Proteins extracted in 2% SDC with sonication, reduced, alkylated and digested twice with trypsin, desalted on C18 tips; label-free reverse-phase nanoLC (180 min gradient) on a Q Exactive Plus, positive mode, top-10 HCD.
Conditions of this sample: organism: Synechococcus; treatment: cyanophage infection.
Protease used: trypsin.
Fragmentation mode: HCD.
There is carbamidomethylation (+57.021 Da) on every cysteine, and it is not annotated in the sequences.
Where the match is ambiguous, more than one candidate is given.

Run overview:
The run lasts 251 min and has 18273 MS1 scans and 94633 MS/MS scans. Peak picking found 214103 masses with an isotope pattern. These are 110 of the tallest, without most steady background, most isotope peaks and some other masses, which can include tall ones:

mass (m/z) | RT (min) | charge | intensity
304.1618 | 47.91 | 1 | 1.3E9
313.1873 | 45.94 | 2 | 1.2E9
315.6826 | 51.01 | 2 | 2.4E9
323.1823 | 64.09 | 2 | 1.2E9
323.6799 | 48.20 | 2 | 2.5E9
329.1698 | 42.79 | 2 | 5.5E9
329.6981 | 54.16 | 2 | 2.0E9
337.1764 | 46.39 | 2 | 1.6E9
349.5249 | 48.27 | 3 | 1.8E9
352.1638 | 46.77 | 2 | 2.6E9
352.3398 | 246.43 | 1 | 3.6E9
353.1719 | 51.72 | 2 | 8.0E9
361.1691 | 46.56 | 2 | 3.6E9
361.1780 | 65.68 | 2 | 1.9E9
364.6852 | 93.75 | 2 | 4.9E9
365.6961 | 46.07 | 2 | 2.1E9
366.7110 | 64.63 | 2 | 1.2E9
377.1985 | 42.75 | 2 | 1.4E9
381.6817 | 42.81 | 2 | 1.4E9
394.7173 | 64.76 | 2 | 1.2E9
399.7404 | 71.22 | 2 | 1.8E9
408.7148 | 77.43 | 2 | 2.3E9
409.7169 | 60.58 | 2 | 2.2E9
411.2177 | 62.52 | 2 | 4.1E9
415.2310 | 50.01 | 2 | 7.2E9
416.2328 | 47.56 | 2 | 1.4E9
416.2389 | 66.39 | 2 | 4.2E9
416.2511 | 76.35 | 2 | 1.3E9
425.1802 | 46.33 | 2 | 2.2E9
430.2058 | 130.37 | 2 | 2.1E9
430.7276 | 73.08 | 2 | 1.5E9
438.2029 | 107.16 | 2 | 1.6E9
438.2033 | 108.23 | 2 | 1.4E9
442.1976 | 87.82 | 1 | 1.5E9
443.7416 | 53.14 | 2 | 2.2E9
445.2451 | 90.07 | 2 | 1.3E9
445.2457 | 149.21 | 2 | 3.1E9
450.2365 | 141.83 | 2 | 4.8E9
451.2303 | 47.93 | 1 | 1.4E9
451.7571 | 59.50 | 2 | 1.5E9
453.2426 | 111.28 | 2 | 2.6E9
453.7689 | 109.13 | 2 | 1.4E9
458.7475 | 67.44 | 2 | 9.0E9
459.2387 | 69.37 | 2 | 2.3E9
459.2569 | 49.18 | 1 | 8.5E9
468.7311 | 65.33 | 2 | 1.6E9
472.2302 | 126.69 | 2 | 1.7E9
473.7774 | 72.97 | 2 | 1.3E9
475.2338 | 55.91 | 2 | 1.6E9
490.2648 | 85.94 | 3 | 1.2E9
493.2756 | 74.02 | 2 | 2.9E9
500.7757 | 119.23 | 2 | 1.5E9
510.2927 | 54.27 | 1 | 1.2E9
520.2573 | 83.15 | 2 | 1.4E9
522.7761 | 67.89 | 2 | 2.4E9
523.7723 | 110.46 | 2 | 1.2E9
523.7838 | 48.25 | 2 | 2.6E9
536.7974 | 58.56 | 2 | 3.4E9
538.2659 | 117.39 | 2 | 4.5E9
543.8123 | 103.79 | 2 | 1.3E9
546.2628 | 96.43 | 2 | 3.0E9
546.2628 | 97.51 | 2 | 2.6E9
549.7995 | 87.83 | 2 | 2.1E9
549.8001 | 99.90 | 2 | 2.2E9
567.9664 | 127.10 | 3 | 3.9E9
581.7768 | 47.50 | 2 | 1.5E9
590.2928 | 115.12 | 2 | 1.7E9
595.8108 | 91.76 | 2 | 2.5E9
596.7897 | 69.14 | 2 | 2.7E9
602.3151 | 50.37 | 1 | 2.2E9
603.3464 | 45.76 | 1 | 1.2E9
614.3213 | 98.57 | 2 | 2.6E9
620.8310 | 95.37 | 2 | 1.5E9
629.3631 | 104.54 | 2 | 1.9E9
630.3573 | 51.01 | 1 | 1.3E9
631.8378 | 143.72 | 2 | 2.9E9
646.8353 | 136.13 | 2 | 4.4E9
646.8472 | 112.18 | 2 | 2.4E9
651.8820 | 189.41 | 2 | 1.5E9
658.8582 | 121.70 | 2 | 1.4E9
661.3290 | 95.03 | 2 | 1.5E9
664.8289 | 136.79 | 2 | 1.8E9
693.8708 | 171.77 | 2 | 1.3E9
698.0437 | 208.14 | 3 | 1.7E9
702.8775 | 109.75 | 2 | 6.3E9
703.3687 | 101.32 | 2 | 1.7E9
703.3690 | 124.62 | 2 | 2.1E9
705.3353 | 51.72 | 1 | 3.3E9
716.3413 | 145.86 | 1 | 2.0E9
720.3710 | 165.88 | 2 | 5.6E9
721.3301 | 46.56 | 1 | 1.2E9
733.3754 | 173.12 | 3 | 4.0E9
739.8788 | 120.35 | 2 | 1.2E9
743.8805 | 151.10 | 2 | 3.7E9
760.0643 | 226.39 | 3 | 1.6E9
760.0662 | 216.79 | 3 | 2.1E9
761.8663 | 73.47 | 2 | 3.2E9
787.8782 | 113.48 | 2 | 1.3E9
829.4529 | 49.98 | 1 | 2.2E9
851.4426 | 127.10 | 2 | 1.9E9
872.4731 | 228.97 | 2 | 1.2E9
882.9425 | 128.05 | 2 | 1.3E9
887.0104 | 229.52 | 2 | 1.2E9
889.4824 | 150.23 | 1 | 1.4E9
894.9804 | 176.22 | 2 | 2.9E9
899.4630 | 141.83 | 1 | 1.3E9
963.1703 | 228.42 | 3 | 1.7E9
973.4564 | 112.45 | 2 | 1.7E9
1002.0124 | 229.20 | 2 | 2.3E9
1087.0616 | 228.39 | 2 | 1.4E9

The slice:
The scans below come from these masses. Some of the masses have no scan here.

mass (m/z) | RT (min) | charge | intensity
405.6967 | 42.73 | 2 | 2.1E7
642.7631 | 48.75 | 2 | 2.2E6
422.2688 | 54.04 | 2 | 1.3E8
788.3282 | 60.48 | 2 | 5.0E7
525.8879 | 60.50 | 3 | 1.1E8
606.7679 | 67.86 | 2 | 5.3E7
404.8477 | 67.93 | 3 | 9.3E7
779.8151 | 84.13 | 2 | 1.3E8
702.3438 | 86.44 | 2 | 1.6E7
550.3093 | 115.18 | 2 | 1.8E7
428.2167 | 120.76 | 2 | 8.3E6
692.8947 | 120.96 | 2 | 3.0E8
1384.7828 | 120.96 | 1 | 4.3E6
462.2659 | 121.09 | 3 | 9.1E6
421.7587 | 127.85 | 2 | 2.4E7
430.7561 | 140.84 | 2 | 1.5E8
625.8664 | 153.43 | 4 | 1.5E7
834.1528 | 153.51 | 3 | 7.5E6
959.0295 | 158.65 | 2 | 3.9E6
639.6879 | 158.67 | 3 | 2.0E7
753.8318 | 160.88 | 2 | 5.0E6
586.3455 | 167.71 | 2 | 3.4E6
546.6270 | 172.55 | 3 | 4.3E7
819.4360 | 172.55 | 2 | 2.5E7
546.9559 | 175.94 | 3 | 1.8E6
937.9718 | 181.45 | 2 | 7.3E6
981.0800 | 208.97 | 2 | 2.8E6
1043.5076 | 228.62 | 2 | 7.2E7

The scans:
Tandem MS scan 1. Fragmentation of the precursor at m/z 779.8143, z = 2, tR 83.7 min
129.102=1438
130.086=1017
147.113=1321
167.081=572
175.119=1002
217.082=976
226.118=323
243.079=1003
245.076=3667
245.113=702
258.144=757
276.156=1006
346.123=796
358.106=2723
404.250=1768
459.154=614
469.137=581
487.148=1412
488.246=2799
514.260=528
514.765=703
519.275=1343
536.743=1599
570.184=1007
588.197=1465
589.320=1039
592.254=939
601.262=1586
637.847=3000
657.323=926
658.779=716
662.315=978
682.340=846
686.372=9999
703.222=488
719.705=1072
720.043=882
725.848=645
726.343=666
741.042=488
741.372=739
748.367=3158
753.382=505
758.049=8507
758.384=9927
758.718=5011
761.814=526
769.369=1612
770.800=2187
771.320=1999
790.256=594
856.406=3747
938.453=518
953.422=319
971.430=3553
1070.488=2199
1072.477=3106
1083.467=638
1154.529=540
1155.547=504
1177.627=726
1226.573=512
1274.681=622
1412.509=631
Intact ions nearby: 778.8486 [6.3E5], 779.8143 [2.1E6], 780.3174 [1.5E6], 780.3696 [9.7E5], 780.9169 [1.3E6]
Peak identities:
ion	m/z
y1 +K	147.113
y2 +E	276.156
y3 +K	404.250
y4 +D	519.275
y5 +Y	682.340
y6 +S	769.369
y7 +S	856.406
y8 +D	971.430
y9 +T	1072.477
y9²⁺	536.743
y10²⁺ +E	601.262
y11²⁺ +D	658.779
b2 +[-17.0265]-QM	243.079
b3 +D	358.106
b4 +E	487.148
b5 +T	588.197
b6 +D	703.222
b7 +S	790.256
b12	1412.509
y1-H2O	129.102
y1-NH3	130.086
y2-H2O	258.144
y8-H2O	953.422
y10-H2O²⁺	592.254
b4-H2O	469.137
b5-H2O	570.184
a4	459.154
int DET	346.123
ID: [-17.0265]-QMDETDSSYDKEK
Confidence in the match: 0.99

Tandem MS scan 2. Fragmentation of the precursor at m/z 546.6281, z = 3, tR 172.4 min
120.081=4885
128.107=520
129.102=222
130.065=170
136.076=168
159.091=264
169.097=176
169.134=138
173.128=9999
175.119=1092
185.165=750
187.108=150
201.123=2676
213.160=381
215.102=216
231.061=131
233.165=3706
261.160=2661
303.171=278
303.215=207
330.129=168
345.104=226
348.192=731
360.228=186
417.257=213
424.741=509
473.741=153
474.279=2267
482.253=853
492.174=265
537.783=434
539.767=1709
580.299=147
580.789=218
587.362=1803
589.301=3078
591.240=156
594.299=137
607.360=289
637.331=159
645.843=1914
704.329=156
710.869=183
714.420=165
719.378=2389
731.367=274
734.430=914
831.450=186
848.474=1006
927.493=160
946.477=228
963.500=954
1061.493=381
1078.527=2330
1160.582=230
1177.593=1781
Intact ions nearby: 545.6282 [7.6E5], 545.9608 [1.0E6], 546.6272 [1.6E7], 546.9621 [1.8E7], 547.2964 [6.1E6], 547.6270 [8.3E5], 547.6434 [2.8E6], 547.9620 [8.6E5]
Peak identities:
ion	m/z
y1 +R	175.119
y2 +K	303.215
y3 +N	417.257
y4 +G	474.279
y5 +I	587.362
y6 +F	734.430
y7 +N	848.474
y7²⁺	424.741
y8 +D	963.500
y8²⁺	482.253
y9 +D	1078.527
y9²⁺	539.767
y10 +V	1177.593
y10²⁺	589.301
y11²⁺ +L	645.843
y12²⁺ +F	719.378
b2 +SI	201.123
b3 +F	348.192
y7-NH3	831.450
y8-NH3	946.477
y8-NH3²⁺	473.741
y9-NH3	1061.493
y10-H2O²⁺	580.299
y10-NH3²⁺	580.789
y11-NH3²⁺	637.331
y12-NH3²⁺	710.869
a2	173.128
int LV-CO	185.165
int VD-CO	187.108
int LV	213.160
int VD	215.102
int DD	231.061
int IF-CO	233.165
int IF	261.160
int VDD	330.129
int DDN	345.104
int FLV	360.228
int DDNF	492.174
F immonium	120.081
ID: SIFLVDDNFIGNKR
Confidence in the match: 0.99

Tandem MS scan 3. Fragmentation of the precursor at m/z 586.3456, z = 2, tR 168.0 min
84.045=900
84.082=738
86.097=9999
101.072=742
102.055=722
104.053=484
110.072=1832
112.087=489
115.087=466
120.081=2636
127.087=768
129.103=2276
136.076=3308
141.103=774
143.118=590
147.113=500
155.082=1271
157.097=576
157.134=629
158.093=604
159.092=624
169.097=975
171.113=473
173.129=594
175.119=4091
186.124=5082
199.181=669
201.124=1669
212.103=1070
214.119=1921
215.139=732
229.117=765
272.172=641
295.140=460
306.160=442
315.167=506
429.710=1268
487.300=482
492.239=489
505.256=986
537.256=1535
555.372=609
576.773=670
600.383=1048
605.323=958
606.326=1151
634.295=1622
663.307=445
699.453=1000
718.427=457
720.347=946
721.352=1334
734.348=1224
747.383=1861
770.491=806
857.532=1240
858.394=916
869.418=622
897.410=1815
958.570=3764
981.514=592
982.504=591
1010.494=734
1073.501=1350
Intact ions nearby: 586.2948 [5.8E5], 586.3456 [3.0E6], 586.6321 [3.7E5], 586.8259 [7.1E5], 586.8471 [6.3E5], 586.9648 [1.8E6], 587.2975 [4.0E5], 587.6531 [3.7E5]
Peak identities:
ion	m/z
y1 +R	175.119
y4 +QAL	487.300
y5 +I	600.383
y6 +V	699.453
y7 +A	770.491
y9 +TS	958.570
b2 +NV	214.119
b3 +T	315.167
y1-NH3	158.093
a2	186.124
Q-NH3 immonium	84.045
L/I immonium	86.097
Q immonium	101.072
R-NH3 immonium	112.087
ID: NVTSAVIQALR
Confidence in the match: 0.99

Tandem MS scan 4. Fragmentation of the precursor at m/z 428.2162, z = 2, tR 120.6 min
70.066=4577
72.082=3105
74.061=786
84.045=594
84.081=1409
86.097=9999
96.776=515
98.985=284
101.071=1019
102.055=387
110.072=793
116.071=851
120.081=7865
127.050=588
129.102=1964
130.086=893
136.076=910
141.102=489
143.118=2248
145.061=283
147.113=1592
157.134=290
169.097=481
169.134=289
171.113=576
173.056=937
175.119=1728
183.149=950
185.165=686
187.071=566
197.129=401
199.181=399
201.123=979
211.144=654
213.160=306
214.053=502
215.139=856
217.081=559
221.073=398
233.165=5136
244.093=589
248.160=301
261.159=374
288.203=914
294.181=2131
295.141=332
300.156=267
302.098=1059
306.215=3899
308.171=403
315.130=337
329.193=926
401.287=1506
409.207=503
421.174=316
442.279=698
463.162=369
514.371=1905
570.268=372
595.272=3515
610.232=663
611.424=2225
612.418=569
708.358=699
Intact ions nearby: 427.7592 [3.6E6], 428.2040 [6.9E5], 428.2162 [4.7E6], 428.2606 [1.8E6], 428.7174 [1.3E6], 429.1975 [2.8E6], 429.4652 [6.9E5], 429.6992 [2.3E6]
Peak identities:
ion	m/z
y1 +K	147.113
y2 +F	294.181
y3 +D	409.207
y5 +GE	595.272
y6 +I	708.358
b2 +FI	261.159
y1-H2O	129.102
y1-NH3	130.086
a2	233.165
int IGE	300.156
int GED	302.098
E-H2O immonium	84.045
K-NH3 immonium	84.081
L/I immonium	86.097
E immonium	102.055
F immonium	120.081
ID: FIGEDFK
Confidence in the match: 0.95

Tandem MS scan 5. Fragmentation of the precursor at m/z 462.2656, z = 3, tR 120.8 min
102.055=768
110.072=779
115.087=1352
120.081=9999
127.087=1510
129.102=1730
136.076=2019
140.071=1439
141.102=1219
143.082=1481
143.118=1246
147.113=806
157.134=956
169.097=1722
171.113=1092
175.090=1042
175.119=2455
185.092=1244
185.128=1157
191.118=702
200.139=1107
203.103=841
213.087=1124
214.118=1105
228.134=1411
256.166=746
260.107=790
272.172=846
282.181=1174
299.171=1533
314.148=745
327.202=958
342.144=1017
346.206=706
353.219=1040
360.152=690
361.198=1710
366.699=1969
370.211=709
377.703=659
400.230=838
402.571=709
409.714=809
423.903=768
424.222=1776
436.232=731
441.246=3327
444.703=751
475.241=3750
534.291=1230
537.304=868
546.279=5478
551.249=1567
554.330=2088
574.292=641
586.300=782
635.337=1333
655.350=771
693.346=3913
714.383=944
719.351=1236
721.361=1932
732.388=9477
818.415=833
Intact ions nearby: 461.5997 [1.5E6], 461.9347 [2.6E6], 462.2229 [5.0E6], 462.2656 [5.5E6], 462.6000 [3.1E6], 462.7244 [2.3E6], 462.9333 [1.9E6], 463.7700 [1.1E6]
Peak identities:
ion	m/z
y1 +K	147.113
y4 +GAA	346.206
y6 +ST	534.291
y7 +T	635.337
y8 +P	732.388
y8²⁺	366.699
b2 +AA	143.082
b3 +A	214.118
b4 +I	327.202
b5 +N	441.246
b6 +I	554.330
y1-H2O	129.102
y2-H2O	200.139
y8-H2O	714.383
b5-NH3	424.222
b6-NH3	537.304
a2	115.087
int AAI	256.166
int AIN	299.171
int AAIN	370.211
ID: AAAINIVPTSTGAAK
Confidence in the match: 0.99

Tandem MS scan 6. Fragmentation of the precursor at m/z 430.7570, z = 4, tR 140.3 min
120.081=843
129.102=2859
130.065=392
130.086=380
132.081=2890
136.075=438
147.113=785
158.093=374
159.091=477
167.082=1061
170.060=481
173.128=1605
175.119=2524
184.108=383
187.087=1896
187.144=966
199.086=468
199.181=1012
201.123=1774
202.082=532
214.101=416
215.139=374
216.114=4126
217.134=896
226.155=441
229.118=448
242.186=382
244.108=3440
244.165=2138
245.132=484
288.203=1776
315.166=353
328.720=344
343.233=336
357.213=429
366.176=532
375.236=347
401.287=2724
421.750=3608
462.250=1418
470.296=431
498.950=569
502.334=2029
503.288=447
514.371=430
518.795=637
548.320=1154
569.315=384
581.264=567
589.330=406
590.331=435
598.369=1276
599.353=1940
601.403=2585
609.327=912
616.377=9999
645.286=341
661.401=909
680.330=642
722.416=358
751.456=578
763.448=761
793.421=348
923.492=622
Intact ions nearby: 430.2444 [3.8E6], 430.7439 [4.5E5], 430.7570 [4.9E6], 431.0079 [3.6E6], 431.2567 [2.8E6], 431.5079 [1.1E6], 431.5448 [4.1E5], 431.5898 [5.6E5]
Peak identities: nothing assigned
ID: not identified

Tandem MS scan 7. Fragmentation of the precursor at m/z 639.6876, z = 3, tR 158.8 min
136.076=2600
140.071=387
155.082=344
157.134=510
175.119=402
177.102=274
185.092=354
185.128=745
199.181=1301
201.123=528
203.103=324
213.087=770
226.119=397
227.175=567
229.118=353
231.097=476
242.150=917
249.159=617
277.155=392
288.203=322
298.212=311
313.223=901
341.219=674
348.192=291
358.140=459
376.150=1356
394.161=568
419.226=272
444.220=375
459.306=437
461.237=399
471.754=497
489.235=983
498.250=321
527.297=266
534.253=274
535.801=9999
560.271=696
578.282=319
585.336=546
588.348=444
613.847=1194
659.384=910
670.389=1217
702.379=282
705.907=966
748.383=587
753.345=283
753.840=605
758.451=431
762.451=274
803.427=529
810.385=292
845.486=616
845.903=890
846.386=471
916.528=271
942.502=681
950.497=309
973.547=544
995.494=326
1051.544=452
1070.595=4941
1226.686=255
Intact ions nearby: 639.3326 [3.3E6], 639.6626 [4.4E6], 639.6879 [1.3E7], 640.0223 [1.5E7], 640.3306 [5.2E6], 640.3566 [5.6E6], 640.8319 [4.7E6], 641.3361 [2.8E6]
Peak identities:
ion	m/z
y4	459.306
y5 +E	588.348
y6 +A	659.384
y7 +V	758.451
y8 +S	845.486
y9 +A	916.528
y10 +G	973.547
y11 +P	1070.595
y11²⁺	535.801
y12²⁺ +V	585.336
y13 +G	1226.686
y13²⁺	613.847
y14²⁺ +L	670.389
y15²⁺ +A	705.907
y16²⁺ +L	762.451
b2 +ET	231.097
b3 +Y	394.161
b5 +LA	578.282
b7 +LG	748.383
b2-H2O	213.087
b3-H2O	376.150
b4-H2O	489.235
b5-H2O	560.271
a2	203.103
int PG	155.082
int LA-CO	157.134
int LA	185.128
int PGA	226.119
int ALG	242.150
int YL-CO	249.159
int YL	277.155
int LAL	298.212
int ALGV	341.219
int YLA	348.192
Y immonium	136.076
ID: ETYLALGVPGASVAEGVRK
Confidence in the match: 0.99

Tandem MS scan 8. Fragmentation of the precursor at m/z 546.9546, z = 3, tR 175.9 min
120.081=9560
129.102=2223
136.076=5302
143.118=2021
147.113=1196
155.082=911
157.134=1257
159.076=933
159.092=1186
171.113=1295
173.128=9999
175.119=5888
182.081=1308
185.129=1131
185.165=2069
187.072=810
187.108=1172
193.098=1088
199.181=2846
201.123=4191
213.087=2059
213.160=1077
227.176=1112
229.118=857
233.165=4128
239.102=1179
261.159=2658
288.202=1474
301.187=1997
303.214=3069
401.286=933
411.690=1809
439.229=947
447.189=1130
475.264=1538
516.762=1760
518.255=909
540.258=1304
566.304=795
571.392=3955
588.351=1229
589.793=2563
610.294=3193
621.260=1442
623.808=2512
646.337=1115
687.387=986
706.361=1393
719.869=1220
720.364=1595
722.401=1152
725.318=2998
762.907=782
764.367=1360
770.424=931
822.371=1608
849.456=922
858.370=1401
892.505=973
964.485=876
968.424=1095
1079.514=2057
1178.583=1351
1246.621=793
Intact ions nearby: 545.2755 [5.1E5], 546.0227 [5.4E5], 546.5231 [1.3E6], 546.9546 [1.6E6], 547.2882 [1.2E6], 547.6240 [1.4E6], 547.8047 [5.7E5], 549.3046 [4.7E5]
Against scan 2, this peptide measures about 0.98 Da heavier. Recurring here: that scan's b2, y1 and y2. Shifted by that mass: that scan's y4 to 475.264, y5 to 588.351, y7 to 849.456, y8 to 964.485, y9 to 1079.514.
Peak identities:
ion	m/z
y1 +R	175.119
y2 +K	303.214
y4 +GN[+0.9840]	475.264
y5 +I	588.351
y7 +NF	849.456
y8 +D	964.485
y9 +D	1079.514
y9²⁺	540.258
y10 +V	1178.583
y10²⁺	589.793
y11²⁺ +L	646.337
y12²⁺ +F	719.869
b2 +SI	201.123
a2	173.128
F immonium	120.081
ID: SIFLVDDNFIGN[+0.9840]KR
Confidence in the match: 0.98

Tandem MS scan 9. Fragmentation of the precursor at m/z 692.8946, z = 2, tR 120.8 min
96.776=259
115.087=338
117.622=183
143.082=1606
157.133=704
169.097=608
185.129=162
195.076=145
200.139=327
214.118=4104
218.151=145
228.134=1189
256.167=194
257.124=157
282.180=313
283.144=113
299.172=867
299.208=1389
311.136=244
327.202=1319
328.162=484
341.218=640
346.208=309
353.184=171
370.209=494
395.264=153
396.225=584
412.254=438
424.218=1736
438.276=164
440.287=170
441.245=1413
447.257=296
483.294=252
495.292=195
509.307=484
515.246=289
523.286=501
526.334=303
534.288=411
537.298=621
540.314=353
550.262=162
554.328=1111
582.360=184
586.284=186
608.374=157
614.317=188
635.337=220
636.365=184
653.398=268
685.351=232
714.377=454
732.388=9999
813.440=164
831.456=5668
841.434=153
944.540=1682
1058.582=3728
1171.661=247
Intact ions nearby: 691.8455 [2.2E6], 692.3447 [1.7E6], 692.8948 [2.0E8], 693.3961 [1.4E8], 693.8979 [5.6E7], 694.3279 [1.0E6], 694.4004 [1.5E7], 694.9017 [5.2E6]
The same neutral mass as scan 5, at another charge and at about the same time. The peaks in common include that scan's b3, b4, b5, b6, y4, y6, y7 and y8.
Peak identities:
ion	m/z
y2 +AK	218.151
y4 +GA	346.208
y5 +T	447.257
y6 +S	534.288
y7 +T	635.337
y8 +P	732.388
y9 +V	831.456
y10 +I	944.540
y11 +N	1058.582
y12 +I	1171.661
b2 +AA	143.082
b3 +A	214.118
b4 +I	327.202
b5 +N	441.245
b6 +I	554.328
b7 +V	653.398
y2-H2O	200.139
y8-H2O	714.377
y9-H2O	813.440
b5-NH3	424.218
b6-NH3	537.298
b7-NH3	636.365
a2	115.087
a4	299.208
a6	526.334
int AI-CO	157.133
int AI	185.129
int IN	228.134
int AAI	256.167
int AIN	299.172
int INI	341.218
int AAIN	370.209
int AINI	412.254
int INIV	440.287
int PTSTGA	515.246
ID: AAAINIVPTSTGAAK
Confidence in the match: 0.99

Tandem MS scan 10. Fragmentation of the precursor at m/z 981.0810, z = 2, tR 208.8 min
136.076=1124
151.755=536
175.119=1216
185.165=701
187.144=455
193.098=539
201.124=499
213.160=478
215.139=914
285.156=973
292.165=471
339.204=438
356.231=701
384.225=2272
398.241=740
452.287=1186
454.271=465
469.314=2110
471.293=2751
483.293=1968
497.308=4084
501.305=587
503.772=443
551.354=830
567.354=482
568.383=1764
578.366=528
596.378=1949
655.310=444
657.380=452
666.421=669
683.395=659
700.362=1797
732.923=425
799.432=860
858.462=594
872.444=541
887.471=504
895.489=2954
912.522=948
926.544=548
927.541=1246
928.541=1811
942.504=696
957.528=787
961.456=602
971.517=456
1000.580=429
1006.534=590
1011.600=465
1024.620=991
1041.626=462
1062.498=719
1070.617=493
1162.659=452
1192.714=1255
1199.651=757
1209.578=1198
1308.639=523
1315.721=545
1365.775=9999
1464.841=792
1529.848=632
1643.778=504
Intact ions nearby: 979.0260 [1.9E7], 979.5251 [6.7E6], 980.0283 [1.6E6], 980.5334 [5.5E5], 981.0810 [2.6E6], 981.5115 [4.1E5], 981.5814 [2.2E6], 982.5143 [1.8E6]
Peak identities:
ion	m/z
y5	471.293
y8 +GGD	700.362
y9 +V	799.432
y10 +L	912.522
y15	1365.775
y15²⁺	683.395
y16 +V	1464.841
y16²⁺	732.923
b2 +VL	213.160
b5 +GGG	384.225
b6 +L	497.308
b7 +V	596.378
y4-H2O	356.231
y5-NH3	454.271
y10-NH3	895.489
b7-H2O	578.366
a2	185.165
a6	469.314
a7	568.383
int SL	201.124
int LGGG	285.156
int PGSLVL	567.354
ID: VLGGGLVPGSLVLVGGDPGIGK
Confidence in the match: 0.45
Next best: VLGGGIVPGSLVLVGGDPGIGK 0.45

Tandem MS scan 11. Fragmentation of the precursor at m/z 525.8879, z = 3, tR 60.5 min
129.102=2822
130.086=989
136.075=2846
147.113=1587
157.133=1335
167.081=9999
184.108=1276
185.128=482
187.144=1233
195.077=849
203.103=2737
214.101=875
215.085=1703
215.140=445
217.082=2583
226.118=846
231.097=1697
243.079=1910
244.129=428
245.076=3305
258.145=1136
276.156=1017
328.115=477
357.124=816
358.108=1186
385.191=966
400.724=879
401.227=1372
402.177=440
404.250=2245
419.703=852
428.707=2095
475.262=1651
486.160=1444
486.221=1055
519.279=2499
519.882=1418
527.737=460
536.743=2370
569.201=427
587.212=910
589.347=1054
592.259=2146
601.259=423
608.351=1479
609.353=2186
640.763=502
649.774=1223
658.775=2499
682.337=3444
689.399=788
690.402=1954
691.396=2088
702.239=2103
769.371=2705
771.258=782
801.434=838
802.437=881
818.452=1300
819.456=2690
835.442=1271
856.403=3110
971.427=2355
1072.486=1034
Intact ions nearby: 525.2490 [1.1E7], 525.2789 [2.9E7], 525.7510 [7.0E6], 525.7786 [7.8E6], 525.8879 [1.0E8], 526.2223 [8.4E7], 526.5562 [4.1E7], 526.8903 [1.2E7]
Against scan 1, the neutral mass is about 17.03 Da heavier. Shared peaks include that scan's y5, y6, y7, y8, y9, y9²⁺, y10²⁺ and y11²⁺.
Peak identities:
ion	m/z
y1 +K	147.113
y2 +E	276.156
y3 +K	404.250
y4 +D	519.279
y5 +Y	682.337
y6 +S	769.371
y6²⁺	385.191
y7 +S	856.403
y7²⁺	428.707
y8 +D	971.427
y8²⁺	486.221
y9 +T	1072.486
y9²⁺	536.743
y10²⁺ +E	601.259
y11²⁺ +D	658.775
y1-H2O	129.102
y1-NH3	130.086
y2-H2O	258.145
y7-H2O²⁺	419.703
y9-H2O²⁺	527.737
y10-H2O²⁺	592.259
y11-H2O²⁺	649.774
b2-NH3	243.079
b3-H2O	357.124
b3-NH3	358.108
b4-H2O	486.160
b5-H2O	587.212
b6-H2O	702.239
precursor-H2O³⁺	519.882
int ET-CO	203.103
int TD	217.082
int ET	231.097
int DK	244.129
int DE	245.076
Y immonium	136.075
ID: QMDETDSSYDKEK
Confidence in the match: 0.99

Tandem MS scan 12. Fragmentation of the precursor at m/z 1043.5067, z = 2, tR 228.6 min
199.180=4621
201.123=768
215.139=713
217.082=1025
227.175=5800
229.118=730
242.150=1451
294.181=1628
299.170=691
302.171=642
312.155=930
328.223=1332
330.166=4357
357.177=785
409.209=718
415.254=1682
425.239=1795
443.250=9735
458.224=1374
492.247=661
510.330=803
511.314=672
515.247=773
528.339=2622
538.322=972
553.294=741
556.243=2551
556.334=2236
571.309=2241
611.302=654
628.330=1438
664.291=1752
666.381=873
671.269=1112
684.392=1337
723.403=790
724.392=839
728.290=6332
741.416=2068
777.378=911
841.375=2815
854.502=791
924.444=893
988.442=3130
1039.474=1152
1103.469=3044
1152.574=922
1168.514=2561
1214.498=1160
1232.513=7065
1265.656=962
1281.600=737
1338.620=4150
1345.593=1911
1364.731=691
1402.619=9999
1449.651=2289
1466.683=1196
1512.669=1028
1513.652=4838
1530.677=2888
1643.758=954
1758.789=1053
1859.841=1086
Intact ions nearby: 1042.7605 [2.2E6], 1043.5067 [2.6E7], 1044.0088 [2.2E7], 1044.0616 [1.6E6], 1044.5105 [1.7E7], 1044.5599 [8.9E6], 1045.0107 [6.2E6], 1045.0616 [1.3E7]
Peak identities:
ion	m/z
y2 +FK	294.181
y3 +D	409.209
y4 +M[+15.9949]	556.243
y5 +D	671.269
y6 +G	728.290
y7 +L	841.375
y8 +F	988.442
y9 +D	1103.469
y10 +E	1232.513
y11 +I	1345.593
y12 +G	1402.619
y13 +Q	1530.677
y14 +I	1643.758
y15 +D	1758.789
y16 +T	1859.841
b2 +IL	227.175
b3 +T	328.223
b4 +D	443.250
b5 +I	556.334
b6 +Q	684.392
b7 +G	741.416
b8 +I	854.502
y4-CH4SO	492.247
y7-CH4SO	777.378
y8-CH4SO	924.444
y9-CH4SO	1039.474
y10-CH4SO	1168.514
y10-H2O	1214.498
y11-CH4SO	1281.600
y11-H2O²⁺	664.291
y12-CH4SO	1338.620
y13-CH4SO	1466.683
y13-H2O	1512.669
y13-NH3	1513.652
b4-H2O	425.239
b5-H2O	538.322
b6-H2O	666.381
b7-H2O	723.403
b7-NH3	724.392
a2	199.180
a4	415.254
a5	528.339
int DI-CO	201.123
int LT	215.139
int TD	217.082
int DI	229.118
int IQ	242.150
int IQG	299.170
int LTD-H2O	312.155
int LTD	330.166
int DIQ	357.177
int TDIQ	458.224
ID: ILTDIQGIEDFLGDM[+15.9949]DFK
Confidence in the match: 0.80
Next best: ILTDIQGLEDFLGDM[+15.9949]DFK 0.15

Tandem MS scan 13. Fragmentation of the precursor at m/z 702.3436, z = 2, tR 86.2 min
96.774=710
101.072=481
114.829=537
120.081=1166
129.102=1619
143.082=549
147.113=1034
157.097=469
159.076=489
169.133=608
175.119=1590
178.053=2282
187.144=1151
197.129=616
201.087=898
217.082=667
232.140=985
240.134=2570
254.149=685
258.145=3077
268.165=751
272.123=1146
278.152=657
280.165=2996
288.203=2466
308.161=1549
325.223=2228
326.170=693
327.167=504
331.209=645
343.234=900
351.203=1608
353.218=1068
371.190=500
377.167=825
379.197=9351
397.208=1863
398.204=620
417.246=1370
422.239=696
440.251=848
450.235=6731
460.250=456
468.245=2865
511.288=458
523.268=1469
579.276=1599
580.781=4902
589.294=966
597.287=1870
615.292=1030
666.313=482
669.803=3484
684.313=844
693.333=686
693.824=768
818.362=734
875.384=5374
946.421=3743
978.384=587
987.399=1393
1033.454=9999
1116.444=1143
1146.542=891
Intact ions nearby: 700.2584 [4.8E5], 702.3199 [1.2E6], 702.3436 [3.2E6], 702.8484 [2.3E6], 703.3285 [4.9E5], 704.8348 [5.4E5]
Peak identities:
ion	m/z
y1 +R	175.119
y2 +G	232.140
y3 +V	331.209
y4 +E	460.250
y5 +E	589.294
y7 +ND	818.362
y8 +G	875.384
y9 +A	946.421
y10 +S	1033.454
y11 +I	1146.542
b2 +VG	157.097
b3 +T	258.145
y12-H2O²⁺	615.292
b3-H2O	240.134
b4-H2O	353.218
b5-H2O	440.251
b6-H2O	511.288
a2	129.102
precursor-H2O²⁺	693.333
precursor-NH3²⁺	693.824
ID: VGTISAGNDEEVGR
Confidence in the match: 0.99

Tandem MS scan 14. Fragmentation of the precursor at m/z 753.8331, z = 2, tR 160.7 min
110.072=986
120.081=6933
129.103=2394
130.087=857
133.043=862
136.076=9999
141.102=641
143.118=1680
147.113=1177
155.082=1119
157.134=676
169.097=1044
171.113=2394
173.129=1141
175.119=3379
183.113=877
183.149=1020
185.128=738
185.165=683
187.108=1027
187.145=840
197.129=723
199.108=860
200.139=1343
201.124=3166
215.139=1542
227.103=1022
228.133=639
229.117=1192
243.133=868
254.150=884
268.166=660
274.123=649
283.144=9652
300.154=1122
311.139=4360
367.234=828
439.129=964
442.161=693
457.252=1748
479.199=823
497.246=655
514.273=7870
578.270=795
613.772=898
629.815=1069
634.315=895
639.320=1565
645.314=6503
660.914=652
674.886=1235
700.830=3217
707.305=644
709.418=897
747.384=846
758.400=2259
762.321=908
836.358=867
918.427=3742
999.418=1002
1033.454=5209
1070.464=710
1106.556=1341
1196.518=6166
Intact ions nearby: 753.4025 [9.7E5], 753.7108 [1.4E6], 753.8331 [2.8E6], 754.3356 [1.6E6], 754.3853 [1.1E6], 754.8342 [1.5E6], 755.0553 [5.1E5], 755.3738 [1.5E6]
Peak identities:
ion	m/z
y1 +R	175.119
y4 +PNA	457.252
y5 +G	514.273
y6 +M	645.314
y7 +L	758.400
y8 +C	918.427
y9 +D	1033.454
y10 +Y	1196.518
b2 +FY	311.139
y5-NH3	497.246
a2	283.144
int GP	155.082
int CL	274.123
int YDC	439.129
int YYD	442.161
F immonium	120.081
C(cam) immonium	133.043
Y immonium	136.076
ID: FYYDCLMGPNAR
Confidence in the match: 0.99

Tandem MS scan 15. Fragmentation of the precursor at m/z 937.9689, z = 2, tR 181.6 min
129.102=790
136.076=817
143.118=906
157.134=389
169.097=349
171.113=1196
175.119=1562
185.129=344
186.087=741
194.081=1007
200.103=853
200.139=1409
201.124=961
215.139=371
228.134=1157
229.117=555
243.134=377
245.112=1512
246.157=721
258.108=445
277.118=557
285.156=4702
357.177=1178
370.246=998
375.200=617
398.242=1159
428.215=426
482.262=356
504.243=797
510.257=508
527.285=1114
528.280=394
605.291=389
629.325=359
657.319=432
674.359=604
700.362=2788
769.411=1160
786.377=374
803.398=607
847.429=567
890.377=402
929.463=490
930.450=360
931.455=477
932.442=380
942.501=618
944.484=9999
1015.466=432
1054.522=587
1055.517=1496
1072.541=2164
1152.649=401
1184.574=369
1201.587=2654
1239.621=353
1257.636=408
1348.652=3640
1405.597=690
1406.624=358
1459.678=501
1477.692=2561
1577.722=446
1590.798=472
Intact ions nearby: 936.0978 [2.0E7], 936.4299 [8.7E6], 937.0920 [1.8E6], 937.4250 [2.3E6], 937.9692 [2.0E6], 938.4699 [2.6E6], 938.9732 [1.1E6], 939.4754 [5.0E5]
Peak identities:
ion	m/z
y1 +R	175.119
y2 +A	246.157
y3 +E	375.200
y4 +E	504.243
y6 +PV	700.362
y7 +F	847.429
y8 +P	944.484
y9 +Q	1072.541
y10 +E	1201.587
y11 +F	1348.652
y12 +E	1477.692
y13 +I	1590.798
b2 +AV	171.113
b3 +N	285.156
b4 +I	398.242
b5 +E	527.285
b6 +F	674.359
b7 +E	803.398
b8 +Q	931.455
y9-H2O	1054.522
y9-NH3	1055.517
y10-NH3	1184.574
y12-H2O	1459.678
b5-NH3	510.257
b6-NH3	657.319
b7-NH3	786.377
a2	143.118
a4	370.246
precursor-NH3²⁺	929.463
int NI-CO	200.139
int VE-CO	201.124
int IE-CO	215.139
int NI	228.134
int VE	229.117
int IE	243.134
int EQ	258.108
int EF	277.118
int NIE	357.177
ID: AVNIEFEQPFPVEEAR
Confidence in the match: 0.99

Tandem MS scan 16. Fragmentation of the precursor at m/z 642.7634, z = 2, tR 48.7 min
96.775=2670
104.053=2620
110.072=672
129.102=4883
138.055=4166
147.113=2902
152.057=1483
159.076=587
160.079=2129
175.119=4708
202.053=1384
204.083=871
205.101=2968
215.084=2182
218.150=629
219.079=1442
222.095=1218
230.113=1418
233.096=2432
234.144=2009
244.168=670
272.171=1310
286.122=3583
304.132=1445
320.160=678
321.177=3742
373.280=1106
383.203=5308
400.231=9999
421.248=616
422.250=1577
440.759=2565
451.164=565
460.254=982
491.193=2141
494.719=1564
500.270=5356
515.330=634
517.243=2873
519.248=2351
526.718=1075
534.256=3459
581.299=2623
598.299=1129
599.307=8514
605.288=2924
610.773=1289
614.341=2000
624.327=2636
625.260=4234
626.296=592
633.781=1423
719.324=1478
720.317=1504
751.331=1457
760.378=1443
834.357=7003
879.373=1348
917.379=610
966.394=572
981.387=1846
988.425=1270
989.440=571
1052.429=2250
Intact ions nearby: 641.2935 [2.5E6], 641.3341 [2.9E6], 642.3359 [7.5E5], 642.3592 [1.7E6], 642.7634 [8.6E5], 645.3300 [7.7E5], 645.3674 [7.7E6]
Peak identities:
ion	m/z
y1 +K	147.113
y2 +A	218.150
y5 +SDN	534.256
y6 +A	605.288
y7 +N[+0.9840]	720.317
y8 +N	834.357
y9 +M[+15.9949]	981.387
y10 +A	1052.429
y10²⁺	526.718
b2 +MT	233.096
b3 +A	304.132
b4 +M[+15.9949]	451.164
y1-H2O	129.102
y10-CH4SO	988.425
y10-CH4SO²⁺	494.719
b2-H2O	215.084
b3-H2O	286.122
a2	205.101
M immonium	104.053
ID: MTAM[+15.9949]NN[+0.9840]ASDNAK
Confidence in the match: 0.70
Next best: MTAM[+15.9949]N[+0.9840]NASDNAK 0.30

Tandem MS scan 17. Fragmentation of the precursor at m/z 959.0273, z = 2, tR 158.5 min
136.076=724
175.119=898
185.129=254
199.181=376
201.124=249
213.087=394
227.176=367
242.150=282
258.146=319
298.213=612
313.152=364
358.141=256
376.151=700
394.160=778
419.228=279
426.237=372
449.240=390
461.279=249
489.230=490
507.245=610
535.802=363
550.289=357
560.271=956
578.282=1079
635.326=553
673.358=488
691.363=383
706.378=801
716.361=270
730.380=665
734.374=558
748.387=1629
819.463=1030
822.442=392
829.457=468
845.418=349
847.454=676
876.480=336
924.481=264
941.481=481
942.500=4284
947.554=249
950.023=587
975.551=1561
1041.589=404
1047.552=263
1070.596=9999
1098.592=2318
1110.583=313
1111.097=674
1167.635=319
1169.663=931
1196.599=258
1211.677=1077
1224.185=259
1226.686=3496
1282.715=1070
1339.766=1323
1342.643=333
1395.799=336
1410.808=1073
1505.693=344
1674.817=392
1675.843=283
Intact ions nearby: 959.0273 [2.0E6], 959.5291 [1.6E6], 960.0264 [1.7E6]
The same neutral mass as scan 7, at another charge and at about the same time. Shared peaks include scan 7's b3, b5, b7, y11, y11²⁺ and y13.
Peak identities:
ion	m/z
y11	1070.596
y11²⁺	535.802
y12 +V	1169.663
y13 +G	1226.686
y14 +L	1339.766
y15 +A	1410.808
b3 +ETY	394.160
b4 +L	507.245
b5 +A	578.282
b6 +L	691.363
b7 +G	748.387
b8 +V	847.454
b2-H2O	213.087
b3-H2O	376.151
b4-H2O	489.230
b5-H2O	560.271
b6-H2O	673.358
b7-H2O	730.380
a5	550.289
a8	819.463
precursor-H2O²⁺	950.023
int LA	185.129
int ALG	242.150
int ASV	258.146
int LAL	298.213
int PGAS	313.152
int TYLA	449.240
int YLAL	461.279
Y immonium	136.076
ID: ETYLALGVPGASVAEGVRK
Confidence in the match: 0.90

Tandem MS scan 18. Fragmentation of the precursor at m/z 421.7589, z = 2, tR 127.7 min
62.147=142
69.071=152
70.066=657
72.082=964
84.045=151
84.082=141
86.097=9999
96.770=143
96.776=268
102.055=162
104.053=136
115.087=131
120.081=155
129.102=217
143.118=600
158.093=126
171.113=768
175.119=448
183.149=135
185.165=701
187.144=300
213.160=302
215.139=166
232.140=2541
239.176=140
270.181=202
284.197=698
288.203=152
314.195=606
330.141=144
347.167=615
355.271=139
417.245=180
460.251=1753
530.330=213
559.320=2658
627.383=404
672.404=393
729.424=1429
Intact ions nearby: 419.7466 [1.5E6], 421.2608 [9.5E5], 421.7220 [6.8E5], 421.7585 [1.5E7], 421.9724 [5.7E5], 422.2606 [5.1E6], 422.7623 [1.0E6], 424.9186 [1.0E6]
Peak identities:
ion	m/z
y1 +R	175.119
y2 +G	232.140
y3 +D	347.167
y4 +L	460.251
y5 +V	559.320
y6 +I	672.404
y7 +G	729.424
b2 +LG	171.113
b3 +I	284.197
y1-NH3	158.093
y3-NH3	330.141
a2	143.118
int IV-CO	185.165
int IV	213.160
int GIV	270.181
V immonium	72.082
L/I immonium	86.097
ID: LGIVLDGR
Confidence in the match: 0.99

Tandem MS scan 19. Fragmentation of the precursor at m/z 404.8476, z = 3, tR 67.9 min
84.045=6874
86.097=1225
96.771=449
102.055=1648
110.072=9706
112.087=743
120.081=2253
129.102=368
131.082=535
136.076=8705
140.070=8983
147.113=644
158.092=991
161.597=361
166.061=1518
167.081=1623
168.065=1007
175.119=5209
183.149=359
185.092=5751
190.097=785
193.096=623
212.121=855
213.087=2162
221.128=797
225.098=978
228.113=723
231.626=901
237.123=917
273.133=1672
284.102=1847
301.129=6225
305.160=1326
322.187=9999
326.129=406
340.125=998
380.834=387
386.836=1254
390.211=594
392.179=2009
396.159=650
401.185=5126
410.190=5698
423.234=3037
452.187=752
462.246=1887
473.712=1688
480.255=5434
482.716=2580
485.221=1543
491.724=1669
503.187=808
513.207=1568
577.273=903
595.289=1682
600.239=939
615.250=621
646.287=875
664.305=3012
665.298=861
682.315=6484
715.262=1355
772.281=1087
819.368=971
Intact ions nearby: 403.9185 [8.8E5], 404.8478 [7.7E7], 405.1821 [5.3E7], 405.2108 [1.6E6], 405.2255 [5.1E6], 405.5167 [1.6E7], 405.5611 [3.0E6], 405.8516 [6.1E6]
Peak identities:
ion	m/z
y1 +R	175.119
y2 +F	322.187
y2²⁺	161.597
y3 +T	423.234
y3²⁺	212.121
y4 +G	480.255
y6 +SD	682.315
y7 +H	819.368
y7²⁺	410.190
y8²⁺ +Y	491.724
y1-NH3	158.092
y2-NH3	305.160
y4-H2O	462.246
y4-H2O²⁺	231.626
y5-H2O	577.273
y6-H2O	664.305
y7-H2O²⁺	401.185
y8-H2O²⁺	482.716
b2-H2O	213.087
b4-H2O	513.207
b5-H2O	600.239
b6-H2O	715.262
b7-H2O	772.281
a1	102.055
int HS	225.098
int YH-CO	273.133
int YH	301.129
int HSD	340.125
int YHSD	503.187
E-H2O immonium	84.045
H immonium	110.072
R-NH3 immonium	112.087
F immonium	120.081
Y immonium	136.076
ID: ETYHSDGTFR
Confidence in the match: 0.99

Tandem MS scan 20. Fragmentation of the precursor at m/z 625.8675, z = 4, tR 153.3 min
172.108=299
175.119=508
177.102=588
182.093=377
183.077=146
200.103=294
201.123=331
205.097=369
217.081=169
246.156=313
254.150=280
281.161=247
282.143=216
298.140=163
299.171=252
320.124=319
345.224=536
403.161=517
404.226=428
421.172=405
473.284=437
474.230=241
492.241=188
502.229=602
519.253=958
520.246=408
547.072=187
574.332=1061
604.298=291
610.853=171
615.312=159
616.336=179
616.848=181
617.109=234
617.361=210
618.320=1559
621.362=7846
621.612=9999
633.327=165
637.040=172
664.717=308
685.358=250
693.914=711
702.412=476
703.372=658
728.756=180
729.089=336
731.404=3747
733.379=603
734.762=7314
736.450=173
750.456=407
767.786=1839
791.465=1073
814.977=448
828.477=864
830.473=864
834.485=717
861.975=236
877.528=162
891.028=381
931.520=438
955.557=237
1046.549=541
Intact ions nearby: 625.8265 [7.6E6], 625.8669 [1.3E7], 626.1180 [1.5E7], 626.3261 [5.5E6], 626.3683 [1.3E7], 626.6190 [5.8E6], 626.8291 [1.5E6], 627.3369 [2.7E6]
Peak identities:
ion	m/z
y1 +R	175.119
y2 +A	246.156
y3 +V	345.224
y4 +Q	473.284
y5 +T	574.332
y6 +E	703.372
y16²⁺	861.975
y18³⁺ +LR	664.717
y19³⁺ +L	702.412
y20³⁺ +P	734.762
y21³⁺ +V	767.786
y22³⁺ +A	791.465
b2 +QA	200.103
b3 +V	299.171
y6-H2O	685.358
y17-NH3²⁺	931.520
b2-H2O	182.093
b2-NH3	183.077
b3-H2O	281.161
b3-NH3	282.143
b16-NH3²⁺	834.485
b17-NH3²⁺	891.028
a2	172.108
precursor-H2O⁴⁺	621.362
precursor-NH3⁴⁺	621.612
ID: QAVPLLRPERPLVGTGLETQVAR
Confidence in the match: 0.99

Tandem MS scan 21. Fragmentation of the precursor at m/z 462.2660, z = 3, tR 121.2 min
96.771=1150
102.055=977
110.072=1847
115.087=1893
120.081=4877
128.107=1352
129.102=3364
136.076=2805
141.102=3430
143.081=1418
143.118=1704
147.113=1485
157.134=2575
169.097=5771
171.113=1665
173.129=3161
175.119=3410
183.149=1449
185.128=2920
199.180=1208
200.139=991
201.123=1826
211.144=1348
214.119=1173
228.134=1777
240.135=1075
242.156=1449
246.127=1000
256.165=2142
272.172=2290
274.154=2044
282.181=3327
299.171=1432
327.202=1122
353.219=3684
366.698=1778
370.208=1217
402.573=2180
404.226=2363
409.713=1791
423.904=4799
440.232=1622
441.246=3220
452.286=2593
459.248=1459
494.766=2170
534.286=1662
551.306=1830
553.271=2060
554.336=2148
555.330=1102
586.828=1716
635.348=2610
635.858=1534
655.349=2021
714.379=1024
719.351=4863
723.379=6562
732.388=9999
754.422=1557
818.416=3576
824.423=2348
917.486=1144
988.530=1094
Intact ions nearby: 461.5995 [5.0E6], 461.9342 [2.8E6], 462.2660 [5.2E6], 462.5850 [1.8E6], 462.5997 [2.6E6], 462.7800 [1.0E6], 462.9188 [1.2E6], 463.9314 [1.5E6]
The same precursor as scan 5 and at about the same time. The peaks in common include scan 5's b2, b3, b4, b5, y1, y6, y8 and y8²⁺.
Peak identities:
ion	m/z
y1 +K	147.113
y6	534.286
y8 +PT	732.388
y8²⁺	366.698
b2 +AA	143.081
b3 +A	214.119
b4 +I	327.202
b5 +N	441.246
y1-H2O	129.102
y2-H2O	200.139
y2-NH3	201.123
y8-H2O	714.379
a2	115.087
int AAI	256.165
int AIN	299.171
int AAIN	370.208
ID: AAAINIVPTSTGAAK
Confidence in the match: 0.99
Probable co-eluting peptide: IPALAVVGDM[+15.9949]KPR (3+, m/z 461.60): y1 175.119, b2 211.144, y2 272.172, b3 282.181, y6 719.351, y7 818.416, y8 917.486, y9 988.530

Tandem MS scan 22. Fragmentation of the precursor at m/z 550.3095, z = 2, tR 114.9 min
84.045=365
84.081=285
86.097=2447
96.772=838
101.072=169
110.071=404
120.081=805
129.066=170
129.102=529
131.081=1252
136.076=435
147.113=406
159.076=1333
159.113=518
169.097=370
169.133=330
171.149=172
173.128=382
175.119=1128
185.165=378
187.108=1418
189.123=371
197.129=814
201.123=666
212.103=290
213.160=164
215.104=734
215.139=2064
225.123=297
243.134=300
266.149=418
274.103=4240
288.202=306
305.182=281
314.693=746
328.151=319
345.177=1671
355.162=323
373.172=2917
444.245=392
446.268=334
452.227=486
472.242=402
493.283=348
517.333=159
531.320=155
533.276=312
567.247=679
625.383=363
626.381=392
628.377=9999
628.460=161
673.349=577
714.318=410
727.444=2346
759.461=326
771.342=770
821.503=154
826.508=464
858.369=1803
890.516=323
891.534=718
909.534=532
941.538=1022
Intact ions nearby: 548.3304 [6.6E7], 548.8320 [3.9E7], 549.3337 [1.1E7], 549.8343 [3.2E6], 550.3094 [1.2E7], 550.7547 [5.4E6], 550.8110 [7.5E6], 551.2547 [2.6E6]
Peak identities:
ion	m/z
y1 +R	175.119
y5	531.320
y6 +P	628.377
y6²⁺	314.693
y7 +V	727.444
y8 +V	826.508
y9 +D	941.538
b2 +SA	159.076
b3 +D	274.103
b4 +V	373.172
b5 +V	472.242
b4-H2O	355.162
a2	131.081
a4	345.177
a5	444.245
int PA	169.097
int VP-CO	169.133
int DV-CO	187.108
int VP	197.129
int DV	215.104
int LT	215.139
L/I immonium	86.097
ID: SADVVPALTAR
Confidence in the match: 0.99

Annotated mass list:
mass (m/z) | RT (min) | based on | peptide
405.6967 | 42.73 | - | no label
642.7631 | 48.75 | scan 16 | MTAM[+15.9949]NN[+0.9840]ASDNAK (site uncertain)
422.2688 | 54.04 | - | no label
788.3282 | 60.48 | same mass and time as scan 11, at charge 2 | QMDETDSSYDKEK
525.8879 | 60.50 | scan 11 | QMDETDSSYDKEK
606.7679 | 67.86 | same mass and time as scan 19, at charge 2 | ETYHSDGTFR
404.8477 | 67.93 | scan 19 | ETYHSDGTFR
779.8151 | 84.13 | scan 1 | [-17.0265]-QMDETDSSYDKEK
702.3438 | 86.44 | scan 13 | VGTISAGNDEEVGR
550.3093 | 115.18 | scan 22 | SADVVPALTAR
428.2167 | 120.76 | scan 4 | FIGEDFK
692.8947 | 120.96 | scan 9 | AAAINIVPTSTGAAK
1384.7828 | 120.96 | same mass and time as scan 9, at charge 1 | AAAINIVPTSTGAAK
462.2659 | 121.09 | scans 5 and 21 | AAAINIVPTSTGAAK
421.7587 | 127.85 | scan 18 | LGIVLDGR
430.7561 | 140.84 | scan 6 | no label
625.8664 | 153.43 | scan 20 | QAVPLLRPERPLVGTGLETQVAR
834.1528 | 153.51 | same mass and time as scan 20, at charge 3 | QAVPLLRPERPLVGTGLETQVAR
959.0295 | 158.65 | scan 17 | ETYLALGVPGASVAEGVRK
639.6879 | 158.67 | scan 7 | ETYLALGVPGASVAEGVRK
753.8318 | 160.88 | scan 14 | FYYDCLMGPNAR
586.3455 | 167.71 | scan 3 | NVTSAVIQALR
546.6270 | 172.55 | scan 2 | SIFLVDDNFIGNKR
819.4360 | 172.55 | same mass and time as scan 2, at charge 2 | SIFLVDDNFIGNKR
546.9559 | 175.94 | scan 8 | SIFLVDDNFIGN[+0.9840]KR
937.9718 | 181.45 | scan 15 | AVNIEFEQPFPVEEAR
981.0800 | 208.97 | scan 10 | VLGGGLVPGSLVLVGGDPGIGK (I or L uncertain)
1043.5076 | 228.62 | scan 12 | ILTDIQGIEDFLGDM[+15.9949]DFK (I or L uncertain)